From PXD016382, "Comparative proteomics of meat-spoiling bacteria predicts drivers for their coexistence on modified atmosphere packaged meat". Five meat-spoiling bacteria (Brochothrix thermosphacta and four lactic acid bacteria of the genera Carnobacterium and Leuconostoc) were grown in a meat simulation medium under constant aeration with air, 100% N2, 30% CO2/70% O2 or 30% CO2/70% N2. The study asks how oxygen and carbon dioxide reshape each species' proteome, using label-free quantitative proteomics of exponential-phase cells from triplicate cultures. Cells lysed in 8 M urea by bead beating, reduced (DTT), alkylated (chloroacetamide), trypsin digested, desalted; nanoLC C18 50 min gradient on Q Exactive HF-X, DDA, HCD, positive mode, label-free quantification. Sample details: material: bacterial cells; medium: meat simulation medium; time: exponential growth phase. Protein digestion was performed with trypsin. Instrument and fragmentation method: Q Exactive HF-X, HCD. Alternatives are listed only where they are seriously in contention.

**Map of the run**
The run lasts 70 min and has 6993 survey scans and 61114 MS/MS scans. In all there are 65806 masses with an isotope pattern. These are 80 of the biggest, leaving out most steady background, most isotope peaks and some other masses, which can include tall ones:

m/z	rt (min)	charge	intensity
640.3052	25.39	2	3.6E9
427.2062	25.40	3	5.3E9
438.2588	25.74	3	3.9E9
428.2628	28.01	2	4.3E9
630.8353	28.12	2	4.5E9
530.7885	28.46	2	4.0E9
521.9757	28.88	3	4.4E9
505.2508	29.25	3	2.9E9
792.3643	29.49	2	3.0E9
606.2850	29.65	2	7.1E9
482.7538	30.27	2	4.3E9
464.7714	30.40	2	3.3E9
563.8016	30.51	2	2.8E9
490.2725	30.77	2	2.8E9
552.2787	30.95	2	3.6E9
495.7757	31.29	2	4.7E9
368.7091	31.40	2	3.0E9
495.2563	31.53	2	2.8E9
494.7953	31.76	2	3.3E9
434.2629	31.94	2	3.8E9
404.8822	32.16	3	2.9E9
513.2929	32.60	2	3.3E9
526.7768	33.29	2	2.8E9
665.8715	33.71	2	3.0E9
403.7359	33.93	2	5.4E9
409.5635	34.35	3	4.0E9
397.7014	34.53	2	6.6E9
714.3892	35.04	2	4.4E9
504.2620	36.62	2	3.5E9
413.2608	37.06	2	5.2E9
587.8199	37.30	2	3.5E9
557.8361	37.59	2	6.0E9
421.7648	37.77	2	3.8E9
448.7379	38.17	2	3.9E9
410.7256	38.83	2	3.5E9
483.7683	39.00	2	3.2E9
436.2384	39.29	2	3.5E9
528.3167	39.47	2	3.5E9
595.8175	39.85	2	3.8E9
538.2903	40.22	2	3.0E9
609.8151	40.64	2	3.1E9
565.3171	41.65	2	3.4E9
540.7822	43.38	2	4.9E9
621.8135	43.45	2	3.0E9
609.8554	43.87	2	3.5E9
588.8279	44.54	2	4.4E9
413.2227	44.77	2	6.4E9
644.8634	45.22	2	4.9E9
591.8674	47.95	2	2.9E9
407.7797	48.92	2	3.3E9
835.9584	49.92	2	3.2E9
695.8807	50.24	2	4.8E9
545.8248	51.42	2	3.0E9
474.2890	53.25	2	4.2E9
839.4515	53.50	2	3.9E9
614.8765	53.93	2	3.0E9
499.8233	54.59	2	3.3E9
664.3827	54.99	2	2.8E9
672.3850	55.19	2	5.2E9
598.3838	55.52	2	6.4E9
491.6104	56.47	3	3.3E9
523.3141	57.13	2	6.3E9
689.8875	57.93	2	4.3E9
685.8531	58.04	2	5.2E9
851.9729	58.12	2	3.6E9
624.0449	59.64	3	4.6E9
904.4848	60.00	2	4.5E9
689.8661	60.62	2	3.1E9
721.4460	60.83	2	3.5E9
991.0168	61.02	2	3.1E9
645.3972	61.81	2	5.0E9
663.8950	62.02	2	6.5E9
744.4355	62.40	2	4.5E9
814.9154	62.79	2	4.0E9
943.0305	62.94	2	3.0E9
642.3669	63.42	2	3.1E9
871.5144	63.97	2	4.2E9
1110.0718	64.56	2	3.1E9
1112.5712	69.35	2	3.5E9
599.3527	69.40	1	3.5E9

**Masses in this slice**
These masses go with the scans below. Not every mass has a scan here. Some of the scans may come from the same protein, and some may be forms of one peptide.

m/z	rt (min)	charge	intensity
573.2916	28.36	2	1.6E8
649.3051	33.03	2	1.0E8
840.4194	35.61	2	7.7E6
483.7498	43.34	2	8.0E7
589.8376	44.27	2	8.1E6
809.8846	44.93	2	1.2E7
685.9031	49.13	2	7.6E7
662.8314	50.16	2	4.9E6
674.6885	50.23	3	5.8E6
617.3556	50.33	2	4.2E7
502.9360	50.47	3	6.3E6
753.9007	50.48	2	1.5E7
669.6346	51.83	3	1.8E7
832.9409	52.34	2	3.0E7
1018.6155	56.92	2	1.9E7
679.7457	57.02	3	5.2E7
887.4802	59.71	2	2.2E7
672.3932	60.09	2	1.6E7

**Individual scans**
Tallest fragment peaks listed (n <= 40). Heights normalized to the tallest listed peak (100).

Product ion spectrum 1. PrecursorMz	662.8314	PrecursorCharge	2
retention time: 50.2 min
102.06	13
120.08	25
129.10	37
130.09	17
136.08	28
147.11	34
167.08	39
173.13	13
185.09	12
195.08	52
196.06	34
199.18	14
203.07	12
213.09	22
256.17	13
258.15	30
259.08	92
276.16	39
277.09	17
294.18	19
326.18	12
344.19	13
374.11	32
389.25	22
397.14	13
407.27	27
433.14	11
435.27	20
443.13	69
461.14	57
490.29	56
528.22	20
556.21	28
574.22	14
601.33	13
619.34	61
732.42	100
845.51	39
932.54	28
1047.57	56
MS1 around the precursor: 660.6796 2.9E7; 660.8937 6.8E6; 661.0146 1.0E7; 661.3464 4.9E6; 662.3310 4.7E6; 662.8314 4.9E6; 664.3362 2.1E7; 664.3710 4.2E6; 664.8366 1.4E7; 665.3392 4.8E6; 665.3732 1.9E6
Potential peptides:
* EM[+15.9949]DSLLETIEK selected as M+1 - 99%
Protein: Ribosome biogenesis GTPase YqeH (CKN69_12230, A0A2R8A1F5)
Assignments:
a1: 102.06
y1-H2O: 129.10
y1-NH3: 130.09
y1: 147.11
int(DS): 203.07
b2-CH4SO: 213.09
y2-H2O: 258.15
b2-H2O: 259.08
y2: 276.16
b2: 277.09
int(LET-H2O): 326.18
int(LET): 344.19
b3-H2O: 374.11
y3: 389.25
b4-H2O: 461.14
y4: 490.29
b5-H2O: 574.22
y5-H2O: 601.33
y5: 619.34
y6: 732.42
y7: 845.51
y8: 932.54
y9: 1047.57

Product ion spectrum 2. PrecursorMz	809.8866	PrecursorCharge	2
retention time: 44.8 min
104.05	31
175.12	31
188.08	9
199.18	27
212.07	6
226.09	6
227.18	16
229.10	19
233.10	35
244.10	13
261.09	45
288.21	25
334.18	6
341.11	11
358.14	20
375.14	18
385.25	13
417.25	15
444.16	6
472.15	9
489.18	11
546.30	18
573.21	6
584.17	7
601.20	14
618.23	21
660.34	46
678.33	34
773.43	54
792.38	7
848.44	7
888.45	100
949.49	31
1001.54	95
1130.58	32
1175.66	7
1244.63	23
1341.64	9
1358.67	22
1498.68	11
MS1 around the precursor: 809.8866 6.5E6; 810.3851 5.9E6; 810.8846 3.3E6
Potential peptides:
* MENNELDLNEEIR - 99%
Protein: Ribosome biogenesis GTPase YqeH (CKN69_12230, A0A2R8A1F5)
Assignments:
M immonium: 104.05
y1: 175.12
int(EN-H2O): 226.09
int(NN): 229.10
a2: 233.10
int(EN): 244.10
b2: 261.09
y2: 288.21
int(ENN): 358.14
b3: 375.14
y3: 417.25
b4-NH3: 472.15
b4: 489.18
y4: 546.30
b5-NH3: 601.20
b5: 618.23
y5: 660.34
y6: 773.43
y7: 888.45
y8: 1001.54
y9: 1130.58
y10: 1244.63
y11-NH3: 1341.64
y11: 1358.67

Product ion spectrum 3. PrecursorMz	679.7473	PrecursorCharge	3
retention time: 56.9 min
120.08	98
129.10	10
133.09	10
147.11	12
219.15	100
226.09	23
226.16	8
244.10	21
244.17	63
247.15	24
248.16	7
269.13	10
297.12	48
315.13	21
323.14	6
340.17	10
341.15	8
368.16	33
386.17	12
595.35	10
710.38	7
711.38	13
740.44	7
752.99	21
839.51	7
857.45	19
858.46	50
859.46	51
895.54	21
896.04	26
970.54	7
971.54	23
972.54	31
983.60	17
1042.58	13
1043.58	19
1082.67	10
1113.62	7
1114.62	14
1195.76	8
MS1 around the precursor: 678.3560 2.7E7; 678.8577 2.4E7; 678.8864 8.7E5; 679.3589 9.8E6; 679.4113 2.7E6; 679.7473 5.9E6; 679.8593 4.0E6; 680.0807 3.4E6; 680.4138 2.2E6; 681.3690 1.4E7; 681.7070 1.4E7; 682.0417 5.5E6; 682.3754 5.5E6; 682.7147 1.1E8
Potential peptides:
* FVGNNPVLLVGNKVDLLPK selected as M+1 - 90%
Protein: Ribosome biogenesis GTPase YqeH (CKN69_12230, A0A2R8A1F5)
Assignments:
F immonium: 120.08
y1-H2O: 129.10
y1: 147.11
a2: 219.15
y2-H2O: 226.16
y2: 244.17
b2: 247.15
y14^2: 752.99
y17^2: 895.54
y17^2 13C: 896.04
y9: 983.60
y10: 1082.67
y11: 1195.76

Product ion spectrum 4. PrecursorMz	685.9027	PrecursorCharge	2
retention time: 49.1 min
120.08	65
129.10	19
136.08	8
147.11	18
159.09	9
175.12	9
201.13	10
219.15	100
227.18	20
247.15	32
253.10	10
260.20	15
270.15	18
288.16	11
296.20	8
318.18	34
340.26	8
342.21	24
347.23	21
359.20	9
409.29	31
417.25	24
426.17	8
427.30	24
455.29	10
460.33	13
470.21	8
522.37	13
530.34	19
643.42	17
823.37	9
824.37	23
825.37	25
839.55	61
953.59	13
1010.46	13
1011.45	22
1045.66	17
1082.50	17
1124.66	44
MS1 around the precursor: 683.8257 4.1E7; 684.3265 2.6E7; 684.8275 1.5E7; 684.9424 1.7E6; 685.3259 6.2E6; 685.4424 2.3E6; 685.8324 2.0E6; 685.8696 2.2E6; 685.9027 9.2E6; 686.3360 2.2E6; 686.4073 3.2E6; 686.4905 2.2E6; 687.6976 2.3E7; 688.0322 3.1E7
Potential peptides:
* FVGNNPVLLVGNK - 99%
Protein: Ribosome biogenesis GTPase YqeH (CKN69_12230, A0A2R8A1F5)
Assignments:
F immonium: 120.08
y1-H2O: 129.10
y1: 147.11
a2: 219.15
int(LL): 227.18
b2: 247.15
y3: 318.18
y4: 417.25
int(PVLLV): 522.37
y5: 530.34
y6: 643.42
y8: 839.55
y9: 953.59
y11: 1124.66

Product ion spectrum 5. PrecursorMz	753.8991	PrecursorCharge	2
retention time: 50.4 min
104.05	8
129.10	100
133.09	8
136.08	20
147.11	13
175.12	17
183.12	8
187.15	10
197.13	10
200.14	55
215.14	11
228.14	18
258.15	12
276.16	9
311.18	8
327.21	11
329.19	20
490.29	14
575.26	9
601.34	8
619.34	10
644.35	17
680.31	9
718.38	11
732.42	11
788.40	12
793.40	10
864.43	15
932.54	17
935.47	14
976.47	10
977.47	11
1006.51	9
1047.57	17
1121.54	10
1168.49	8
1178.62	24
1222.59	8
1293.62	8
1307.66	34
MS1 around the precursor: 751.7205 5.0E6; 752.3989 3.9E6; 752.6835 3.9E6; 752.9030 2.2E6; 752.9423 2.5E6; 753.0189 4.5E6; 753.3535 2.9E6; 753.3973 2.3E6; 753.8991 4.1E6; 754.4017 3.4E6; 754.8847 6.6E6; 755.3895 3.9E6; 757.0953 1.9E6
Potential peptides:
* AKEMDSLLETIEK - 99%
Protein: Ribosome biogenesis GTPase YqeH (CKN69_12230, A0A2R8A1F5)
Assignments:
M immonium: 104.05
y1-H2O: 129.10
y1: 147.11
b2-NH3: 183.12
b2: 200.14
y2-H2O: 258.15
y2: 276.16
b3-H2O: 311.18
b3: 329.19
y4: 490.29
b5: 575.26
y5: 619.34
y12^2: 718.38
y6: 732.42
y8: 932.54
y9: 1047.57
y10: 1178.62
y11: 1307.66
Likely also present: LTATDAAAINEFDR [z=2] - y1 175.12, b2 215.14, y5 680.31, y6 793.40, y7 864.43, y8 935.47, y9 1006.51, y10 1121.54, y11 1222.59, y12 1293.62

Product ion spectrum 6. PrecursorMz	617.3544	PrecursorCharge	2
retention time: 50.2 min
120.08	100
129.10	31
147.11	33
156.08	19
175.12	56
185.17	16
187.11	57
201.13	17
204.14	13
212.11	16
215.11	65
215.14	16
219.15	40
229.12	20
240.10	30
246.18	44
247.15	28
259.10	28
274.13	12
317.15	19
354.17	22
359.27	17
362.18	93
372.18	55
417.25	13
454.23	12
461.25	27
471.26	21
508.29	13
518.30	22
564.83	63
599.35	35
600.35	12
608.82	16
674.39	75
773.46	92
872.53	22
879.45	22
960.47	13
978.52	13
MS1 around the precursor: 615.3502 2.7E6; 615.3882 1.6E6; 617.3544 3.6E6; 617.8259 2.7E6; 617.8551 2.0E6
Potential peptides:
* DVFVVGVTNVGK - 99%
Protein: Ribosome biogenesis GTPase YqeH (CKN69_12230, A0A2R8A1F5)
Assignments:
F immonium: 120.08
y1-H2O: 129.10
y1: 147.11
a2: 187.11
int(VT): 201.13
y2: 204.14
b2: 215.11
int(VF-CO): 219.15
int(VF): 247.15
b3: 362.18
y4: 417.25
b4: 461.25
y5: 518.30
y6-H2O: 599.35
y6-NH3: 600.35
y7: 674.39
y8: 773.46
y9: 872.53

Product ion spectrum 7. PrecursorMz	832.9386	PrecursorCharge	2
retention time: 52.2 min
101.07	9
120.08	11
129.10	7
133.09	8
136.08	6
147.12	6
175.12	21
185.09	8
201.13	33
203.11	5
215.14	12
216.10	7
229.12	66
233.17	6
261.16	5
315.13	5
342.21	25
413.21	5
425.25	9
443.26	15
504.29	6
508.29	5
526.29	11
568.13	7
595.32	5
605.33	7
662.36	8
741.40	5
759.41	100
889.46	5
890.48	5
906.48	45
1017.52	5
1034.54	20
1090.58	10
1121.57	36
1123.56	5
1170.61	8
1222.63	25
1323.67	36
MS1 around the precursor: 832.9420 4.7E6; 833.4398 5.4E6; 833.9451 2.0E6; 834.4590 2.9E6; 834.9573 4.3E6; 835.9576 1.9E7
Potential peptides:
* DLITTSQFPGTTLDR - 99%
Protein: Ribosome biogenesis GTPase YqeH (CKN69_12230, A0A2R8A1F5)
Assignments:
Q immonium: 101.07
F immonium: 120.08
y1: 175.12
int(TT-H2O): 185.09
a2: 201.13
int(TT): 203.11
int(IT): 215.14
int(SQ): 216.10
b2: 229.12
b3: 342.21
b4-H2O: 425.25
b4: 443.26
y4: 504.29
b5-H2O: 526.29
y6: 662.36
y7-H2O: 741.40
y7: 759.41
y8-NH3: 889.46
y8: 906.48
y9-NH3: 1017.52
y9: 1034.54
y10: 1121.57
y11: 1222.63
y12: 1323.67

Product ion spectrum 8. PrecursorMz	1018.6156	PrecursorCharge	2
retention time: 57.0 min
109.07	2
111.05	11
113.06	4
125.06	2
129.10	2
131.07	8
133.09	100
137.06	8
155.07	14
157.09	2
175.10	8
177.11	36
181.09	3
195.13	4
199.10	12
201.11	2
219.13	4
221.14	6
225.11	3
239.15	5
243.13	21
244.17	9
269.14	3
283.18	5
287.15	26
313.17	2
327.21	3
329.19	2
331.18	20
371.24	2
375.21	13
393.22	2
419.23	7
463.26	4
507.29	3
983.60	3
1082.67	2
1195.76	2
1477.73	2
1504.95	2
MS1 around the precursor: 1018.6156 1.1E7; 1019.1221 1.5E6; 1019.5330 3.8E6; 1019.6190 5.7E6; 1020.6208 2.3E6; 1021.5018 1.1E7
Relative to scan 4, the neutral mass is about 665.43 Da heavier. Shifted by that mass: scan 4's y3 to 983.60 (y9 here), y4 to 1082.67 (y10 here), y5 to 1195.76 (y11 here), y8 to 1504.95 (y14 here).
Potential peptides:
* FVGNNPVLLVGNKVDLLPK - 90%
Protein: Ribosome biogenesis GTPase YqeH (CKN69_12230, A0A2R8A1F5)
Assignments:
y1-H2O: 129.10
y2: 244.17
y9: 983.60
y10: 1082.67
y11: 1195.76
y14: 1504.95

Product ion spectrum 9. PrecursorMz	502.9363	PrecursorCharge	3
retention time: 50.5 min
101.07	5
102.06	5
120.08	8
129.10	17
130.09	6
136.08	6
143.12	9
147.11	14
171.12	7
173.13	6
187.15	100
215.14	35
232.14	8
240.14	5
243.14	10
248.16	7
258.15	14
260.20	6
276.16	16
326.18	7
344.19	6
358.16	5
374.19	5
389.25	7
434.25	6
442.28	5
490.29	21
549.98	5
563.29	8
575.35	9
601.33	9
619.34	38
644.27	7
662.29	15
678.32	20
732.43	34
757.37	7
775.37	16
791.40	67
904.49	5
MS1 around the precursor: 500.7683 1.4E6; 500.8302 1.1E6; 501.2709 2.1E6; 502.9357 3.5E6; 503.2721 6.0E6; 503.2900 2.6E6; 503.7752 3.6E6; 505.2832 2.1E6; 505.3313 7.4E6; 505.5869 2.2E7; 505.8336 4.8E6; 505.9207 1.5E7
Same neutral mass as scan 5, at another charge and at about the same time. Shared peaks include that scan's y1, y2, y4, y5 and y6.
Potential peptides:
* AKEMDSLLETIEK - 99%
Protein: Ribosome biogenesis GTPase YqeH (CKN69_12230, A0A2R8A1F5)
Assignments:
E immonium: 102.06
y1-H2O: 129.10
y1-NH3: 130.09
y1: 147.11
y2-H2O: 258.15
y2: 276.16
int(LET-H2O): 326.18
int(LET): 344.19
y3: 389.25
y4: 490.29
y5-H2O: 601.33
y5: 619.34
b6-H2O: 644.27
b6: 662.29
y6: 732.43
b7-H2O: 757.37
b7: 775.37
Likely also present: TLLDEWTK [z=2] - b2 215.14, y2 248.16, y3 434.25, y4 563.29, y5 678.32, y6 791.40, y7 904.49

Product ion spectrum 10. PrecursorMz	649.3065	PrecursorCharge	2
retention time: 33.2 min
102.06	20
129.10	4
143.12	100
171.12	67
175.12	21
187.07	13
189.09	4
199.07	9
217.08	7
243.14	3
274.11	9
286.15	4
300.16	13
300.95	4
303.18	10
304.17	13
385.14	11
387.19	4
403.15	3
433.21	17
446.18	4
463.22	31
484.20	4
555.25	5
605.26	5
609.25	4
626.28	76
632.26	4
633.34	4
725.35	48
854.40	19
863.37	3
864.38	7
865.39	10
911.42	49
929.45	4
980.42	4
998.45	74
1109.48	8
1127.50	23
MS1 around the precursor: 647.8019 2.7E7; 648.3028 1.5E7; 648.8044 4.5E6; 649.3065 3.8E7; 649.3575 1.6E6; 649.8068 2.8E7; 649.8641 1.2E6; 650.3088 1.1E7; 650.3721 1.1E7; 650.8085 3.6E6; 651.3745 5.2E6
Potential peptides:
* GLESGEVYC[+57.0215]QR - 99%
Protein: Ribosome biogenesis GTPase YqeH (CKN69_12230, A0A2R8A1F5)
Assignments:
E immonium: 102.06
a2: 143.12
b2: 171.12
y1: 175.12
int(GE): 187.07
int(ES-CO): 189.09
int(ES-H2O): 199.07
int(ES): 217.08
int(LE): 243.14
int(ESG): 274.11
b3: 300.16
y2: 303.18
b4: 387.19
y3-NH3: 446.18
y3: 463.22
b6-H2O: 555.25
y4-NH3: 609.25
y4: 626.28
y5: 725.35
y6: 854.40
y7: 911.42
y8: 998.45
y9-H2O: 1109.48
y9: 1127.50

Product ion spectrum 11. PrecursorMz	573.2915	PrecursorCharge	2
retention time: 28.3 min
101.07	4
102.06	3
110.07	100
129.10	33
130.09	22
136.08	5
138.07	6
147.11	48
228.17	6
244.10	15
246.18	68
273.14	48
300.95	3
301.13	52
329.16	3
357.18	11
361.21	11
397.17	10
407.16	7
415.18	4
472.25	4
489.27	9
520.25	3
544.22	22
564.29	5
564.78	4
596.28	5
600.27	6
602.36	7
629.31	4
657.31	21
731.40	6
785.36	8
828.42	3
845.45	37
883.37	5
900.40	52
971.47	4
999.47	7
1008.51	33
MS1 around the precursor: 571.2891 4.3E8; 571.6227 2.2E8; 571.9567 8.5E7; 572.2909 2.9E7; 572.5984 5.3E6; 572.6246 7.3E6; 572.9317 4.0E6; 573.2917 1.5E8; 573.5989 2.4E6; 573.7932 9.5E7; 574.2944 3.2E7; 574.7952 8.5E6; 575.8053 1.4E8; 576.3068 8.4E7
Potential peptides:
* HYNEIQDVK - 99%
Protein: Ribosome biogenesis GTPase YqeH (CKN69_12230, A0A2R8A1F5)
Assignments:
Q immonium: 101.07
E immonium: 102.06
H immonium: 110.07
y1-H2O: 129.10
y1-NH3: 130.09
Y immonium: 136.08
y1: 147.11
y2-H2O: 228.17
int(NE): 244.10
y2: 246.18
a2: 273.14
b2: 301.13
b5^2: 329.16
int(NEI): 357.18
y3: 361.21
b3-H2O: 397.17
int(YNE): 407.16
b3: 415.18
y4-NH3: 472.25
y4: 489.27
int(YNEI): 520.25
b4: 544.22
precursor-H2O^2: 564.29
precursor-NH3^2: 564.78
y5: 602.36
a5: 629.31
b5: 657.31
y6: 731.40
b6: 785.36
y7-NH3: 828.42
y7: 845.45
b7-NH3: 883.37
b7: 900.40
a8: 971.47
b8: 999.47
y8: 1008.51

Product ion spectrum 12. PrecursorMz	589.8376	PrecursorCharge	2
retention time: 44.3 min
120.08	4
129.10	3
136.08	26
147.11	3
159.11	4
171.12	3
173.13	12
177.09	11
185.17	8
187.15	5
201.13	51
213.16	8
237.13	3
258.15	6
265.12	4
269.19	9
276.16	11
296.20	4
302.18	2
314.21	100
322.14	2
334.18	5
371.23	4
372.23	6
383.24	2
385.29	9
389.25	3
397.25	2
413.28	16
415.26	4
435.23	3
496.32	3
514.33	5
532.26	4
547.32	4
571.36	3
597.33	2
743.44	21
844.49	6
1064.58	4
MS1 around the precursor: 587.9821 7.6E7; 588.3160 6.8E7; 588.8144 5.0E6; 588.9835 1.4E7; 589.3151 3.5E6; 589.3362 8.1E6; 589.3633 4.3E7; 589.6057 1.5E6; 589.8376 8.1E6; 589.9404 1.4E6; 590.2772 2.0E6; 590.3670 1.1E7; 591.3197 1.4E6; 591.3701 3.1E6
Potential peptides:
* LGYTPVSALEK selected as M+1 - 99%
Protein: Ribosome biogenesis GTPase YqeH (CKN69_12230, A0A2R8A1F5)
Assignments:
y1-H2O: 129.10
Y immonium: 136.08
y1: 147.11
b2: 171.12
y2-H2O: 258.15
y2: 276.16
int(GYT): 322.14
b3: 334.18
y3-H2O: 371.23
y7^2: 372.23
y3: 389.25
b4: 435.23
y5: 547.32
int(PVSALE): 597.33
y7: 743.44
y8: 844.49
y10: 1064.58

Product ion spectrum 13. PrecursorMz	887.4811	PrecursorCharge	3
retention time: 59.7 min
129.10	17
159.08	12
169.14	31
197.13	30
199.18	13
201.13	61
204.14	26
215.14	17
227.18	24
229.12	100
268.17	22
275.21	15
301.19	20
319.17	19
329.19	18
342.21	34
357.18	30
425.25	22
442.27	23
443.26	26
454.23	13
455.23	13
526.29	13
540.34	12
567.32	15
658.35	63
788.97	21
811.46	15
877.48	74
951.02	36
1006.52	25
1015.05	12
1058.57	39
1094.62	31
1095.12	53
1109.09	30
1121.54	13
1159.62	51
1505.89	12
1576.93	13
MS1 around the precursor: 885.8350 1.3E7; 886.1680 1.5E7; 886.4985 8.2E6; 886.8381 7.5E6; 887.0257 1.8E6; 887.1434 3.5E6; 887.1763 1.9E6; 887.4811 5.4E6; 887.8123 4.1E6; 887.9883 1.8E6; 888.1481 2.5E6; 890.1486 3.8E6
Potential peptides:
* DLITTSQFPGTTLDRIEIPLEDGK selected as M+1 - 90%
Protein: Ribosome biogenesis GTPase YqeH (CKN69_12230, A0A2R8A1F5)
Assignments:
y1-H2O: 129.10
int(GT): 159.08
int(IT-H2O): 197.13
int(LI-CO): 199.18
a2: 201.13
y2: 204.14
int(IT): 215.14
int(LI): 227.18
b2: 229.12
y3: 319.17
b3: 342.21
int(PGTT): 357.18
b4-H2O: 425.25
b4: 443.26
b5-H2O: 526.29
y6: 658.35
y16^2: 877.48
y17^2: 951.02
y18^2: 1015.05
y19^2: 1058.57
y20^2: 1109.09
y21^2: 1159.62

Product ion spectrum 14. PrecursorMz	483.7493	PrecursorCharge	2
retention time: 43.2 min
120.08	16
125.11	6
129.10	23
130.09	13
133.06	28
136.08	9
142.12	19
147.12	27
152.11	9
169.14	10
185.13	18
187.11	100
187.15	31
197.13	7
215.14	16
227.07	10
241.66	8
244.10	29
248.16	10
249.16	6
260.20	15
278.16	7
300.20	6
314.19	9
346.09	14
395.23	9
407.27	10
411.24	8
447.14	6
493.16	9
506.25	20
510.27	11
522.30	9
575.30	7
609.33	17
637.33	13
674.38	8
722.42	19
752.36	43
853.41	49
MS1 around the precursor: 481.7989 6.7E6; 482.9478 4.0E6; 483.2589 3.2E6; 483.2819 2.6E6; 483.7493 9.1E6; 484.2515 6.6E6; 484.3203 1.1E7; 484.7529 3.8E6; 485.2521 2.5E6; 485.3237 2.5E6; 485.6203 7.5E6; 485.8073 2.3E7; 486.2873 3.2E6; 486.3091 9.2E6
Potential peptides:
* LTDDDFLK - 98%
Protein: Ribosome biogenesis GTPase YqeH (CKN69_12230, A0A2R8A1F5)
Assignments:
F immonium: 120.08
y1-H2O: 129.10
y1-NH3: 130.09
y1: 147.12
a2: 187.15
b2-H2O: 197.13
b2: 215.14
y2: 260.20
int(DDD): 346.09
y3: 407.27
int(TDDD): 447.14
int(DDDF): 493.16
y4: 522.30
y5: 637.33
y6: 752.36
y7: 853.41

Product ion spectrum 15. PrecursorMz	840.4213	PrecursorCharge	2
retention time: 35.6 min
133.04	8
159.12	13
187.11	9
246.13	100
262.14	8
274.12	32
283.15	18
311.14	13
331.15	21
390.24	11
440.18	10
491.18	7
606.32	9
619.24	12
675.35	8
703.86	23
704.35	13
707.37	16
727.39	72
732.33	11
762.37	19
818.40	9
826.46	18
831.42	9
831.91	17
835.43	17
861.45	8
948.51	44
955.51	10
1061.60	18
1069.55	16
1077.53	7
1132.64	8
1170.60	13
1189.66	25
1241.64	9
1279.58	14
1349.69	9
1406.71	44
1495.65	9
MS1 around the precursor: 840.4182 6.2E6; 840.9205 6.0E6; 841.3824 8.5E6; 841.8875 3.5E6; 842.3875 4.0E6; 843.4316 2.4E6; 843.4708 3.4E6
Potential peptides:
* C[+57.0215]IGC[+57.0215]GAIIQTTDKDK - 99%
Protein: Ribosome biogenesis GTPase YqeH (CKN69_12230, A0A2R8A1F5)
Assignments:
a1: 133.04
a2: 246.13
y2: 262.14
b2: 274.12
b3: 331.15
y3: 390.24
b4: 491.18
y5: 606.32
b6: 619.24
y12^2: 675.35
y13^2: 703.86
y6: 707.37
b7: 732.33
y7-NH3: 818.40
precursor-H2O^2: 831.42
precursor-NH3^2: 831.91
y7: 835.43
y8: 948.51
y9: 1061.60
y10: 1132.64
y11: 1189.66
y12: 1349.69
y13: 1406.71
Likely also present: SVSESDESVSEEELR [z=2] - b2 187.11, y6 762.37, y7 861.45, y9 1077.53, y11 1279.58

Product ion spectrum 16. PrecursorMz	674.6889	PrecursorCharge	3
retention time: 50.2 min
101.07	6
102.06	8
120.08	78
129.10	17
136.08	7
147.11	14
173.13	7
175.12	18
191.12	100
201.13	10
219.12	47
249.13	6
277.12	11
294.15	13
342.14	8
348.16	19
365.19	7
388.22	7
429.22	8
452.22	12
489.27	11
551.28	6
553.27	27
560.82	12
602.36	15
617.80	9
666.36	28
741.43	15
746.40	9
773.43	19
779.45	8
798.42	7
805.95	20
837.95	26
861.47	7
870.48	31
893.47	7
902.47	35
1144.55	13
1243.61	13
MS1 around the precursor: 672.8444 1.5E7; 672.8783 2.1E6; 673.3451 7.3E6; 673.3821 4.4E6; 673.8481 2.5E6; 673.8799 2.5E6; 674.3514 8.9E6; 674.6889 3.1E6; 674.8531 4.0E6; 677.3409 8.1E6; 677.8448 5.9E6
Potential peptides:
* AFEEGLRPEDVILTSAM[+15.9949]K - 99%
Protein: Ribosome biogenesis GTPase YqeH (CKN69_12230, A0A2R8A1F5)
Assignments:
E immonium: 102.06
F immonium: 120.08
y1-H2O: 129.10
y1: 147.11
a2: 191.12
b2: 219.12
int(FE-CO): 249.13
int(FE): 277.12
y2: 294.15
int(PED): 342.14
b3: 348.16
y3: 365.19
y4-CH4SO: 388.22
y4: 452.22
y5-CH4SO: 489.27
y5: 553.27
y6-CH4SO: 602.36
y6: 666.36
y14-CH4SO^2: 741.43
y14^2: 773.43
y7: 779.45
y15-CH4SO^2: 805.95
y15^2: 837.95
y16-CH4SO^2: 870.48
y16-H2O^2: 893.47
y16^2: 902.47
b10: 1144.55
b11: 1243.61

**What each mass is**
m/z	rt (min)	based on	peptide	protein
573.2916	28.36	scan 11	HYNEIQDVK	Ribosome biogenesis GTPase YqeH (A0A2R8A1F5)
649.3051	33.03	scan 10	GLESGEVYC[+57.0215]QR	Ribosome biogenesis GTPase YqeH (A0A2R8A1F5)
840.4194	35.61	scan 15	C[+57.0215]IGC[+57.0215]GAIIQTTDKDK	Ribosome biogenesis GTPase YqeH (A0A2R8A1F5)
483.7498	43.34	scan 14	LTDDDFLK	Ribosome biogenesis GTPase YqeH (A0A2R8A1F5)
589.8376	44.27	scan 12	LGYTPVSALEK selected as M+1	Ribosome biogenesis GTPase YqeH (A0A2R8A1F5)
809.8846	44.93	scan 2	MENNELDLNEEIR	Ribosome biogenesis GTPase YqeH (A0A2R8A1F5)
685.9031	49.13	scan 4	FVGNNPVLLVGNK	Ribosome biogenesis GTPase YqeH (A0A2R8A1F5)
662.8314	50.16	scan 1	EM[+15.9949]DSLLETIEK selected as M+1	Ribosome biogenesis GTPase YqeH (A0A2R8A1F5)
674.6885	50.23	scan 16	AFEEGLRPEDVILTSAM[+15.9949]K	Ribosome biogenesis GTPase YqeH (A0A2R8A1F5)
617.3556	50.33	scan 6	DVFVVGVTNVGK	Ribosome biogenesis GTPase YqeH (A0A2R8A1F5)
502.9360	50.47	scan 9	AKEMDSLLETIEK	Ribosome biogenesis GTPase YqeH (A0A2R8A1F5)
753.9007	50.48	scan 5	AKEMDSLLETIEK	Ribosome biogenesis GTPase YqeH (A0A2R8A1F5)
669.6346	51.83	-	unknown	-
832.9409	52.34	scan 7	DLITTSQFPGTTLDR	Ribosome biogenesis GTPase YqeH (A0A2R8A1F5)
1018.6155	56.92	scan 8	FVGNNPVLLVGNKVDLLPK	Ribosome biogenesis GTPase YqeH (A0A2R8A1F5)
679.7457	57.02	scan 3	FVGNNPVLLVGNKVDLLPK selected as M+1	Ribosome biogenesis GTPase YqeH (A0A2R8A1F5)
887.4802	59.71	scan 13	DLITTSQFPGTTLDRIEIPLEDGK selected as M+1	Ribosome biogenesis GTPase YqeH (A0A2R8A1F5)
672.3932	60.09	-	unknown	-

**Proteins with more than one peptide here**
- Scans 1, 2, 3, 4, 5, 6, 7, 8, 9, 10, 11, 12, 13, 14, 15 and 16: 14 peptides of Ribosome biogenesis GTPase YqeH (CKN69_12230, A0A2R8A1F5). These scans cover residues 1-50, 56-72, 104-122, 137-167, 173-184 and 200-223 of its 377 residues.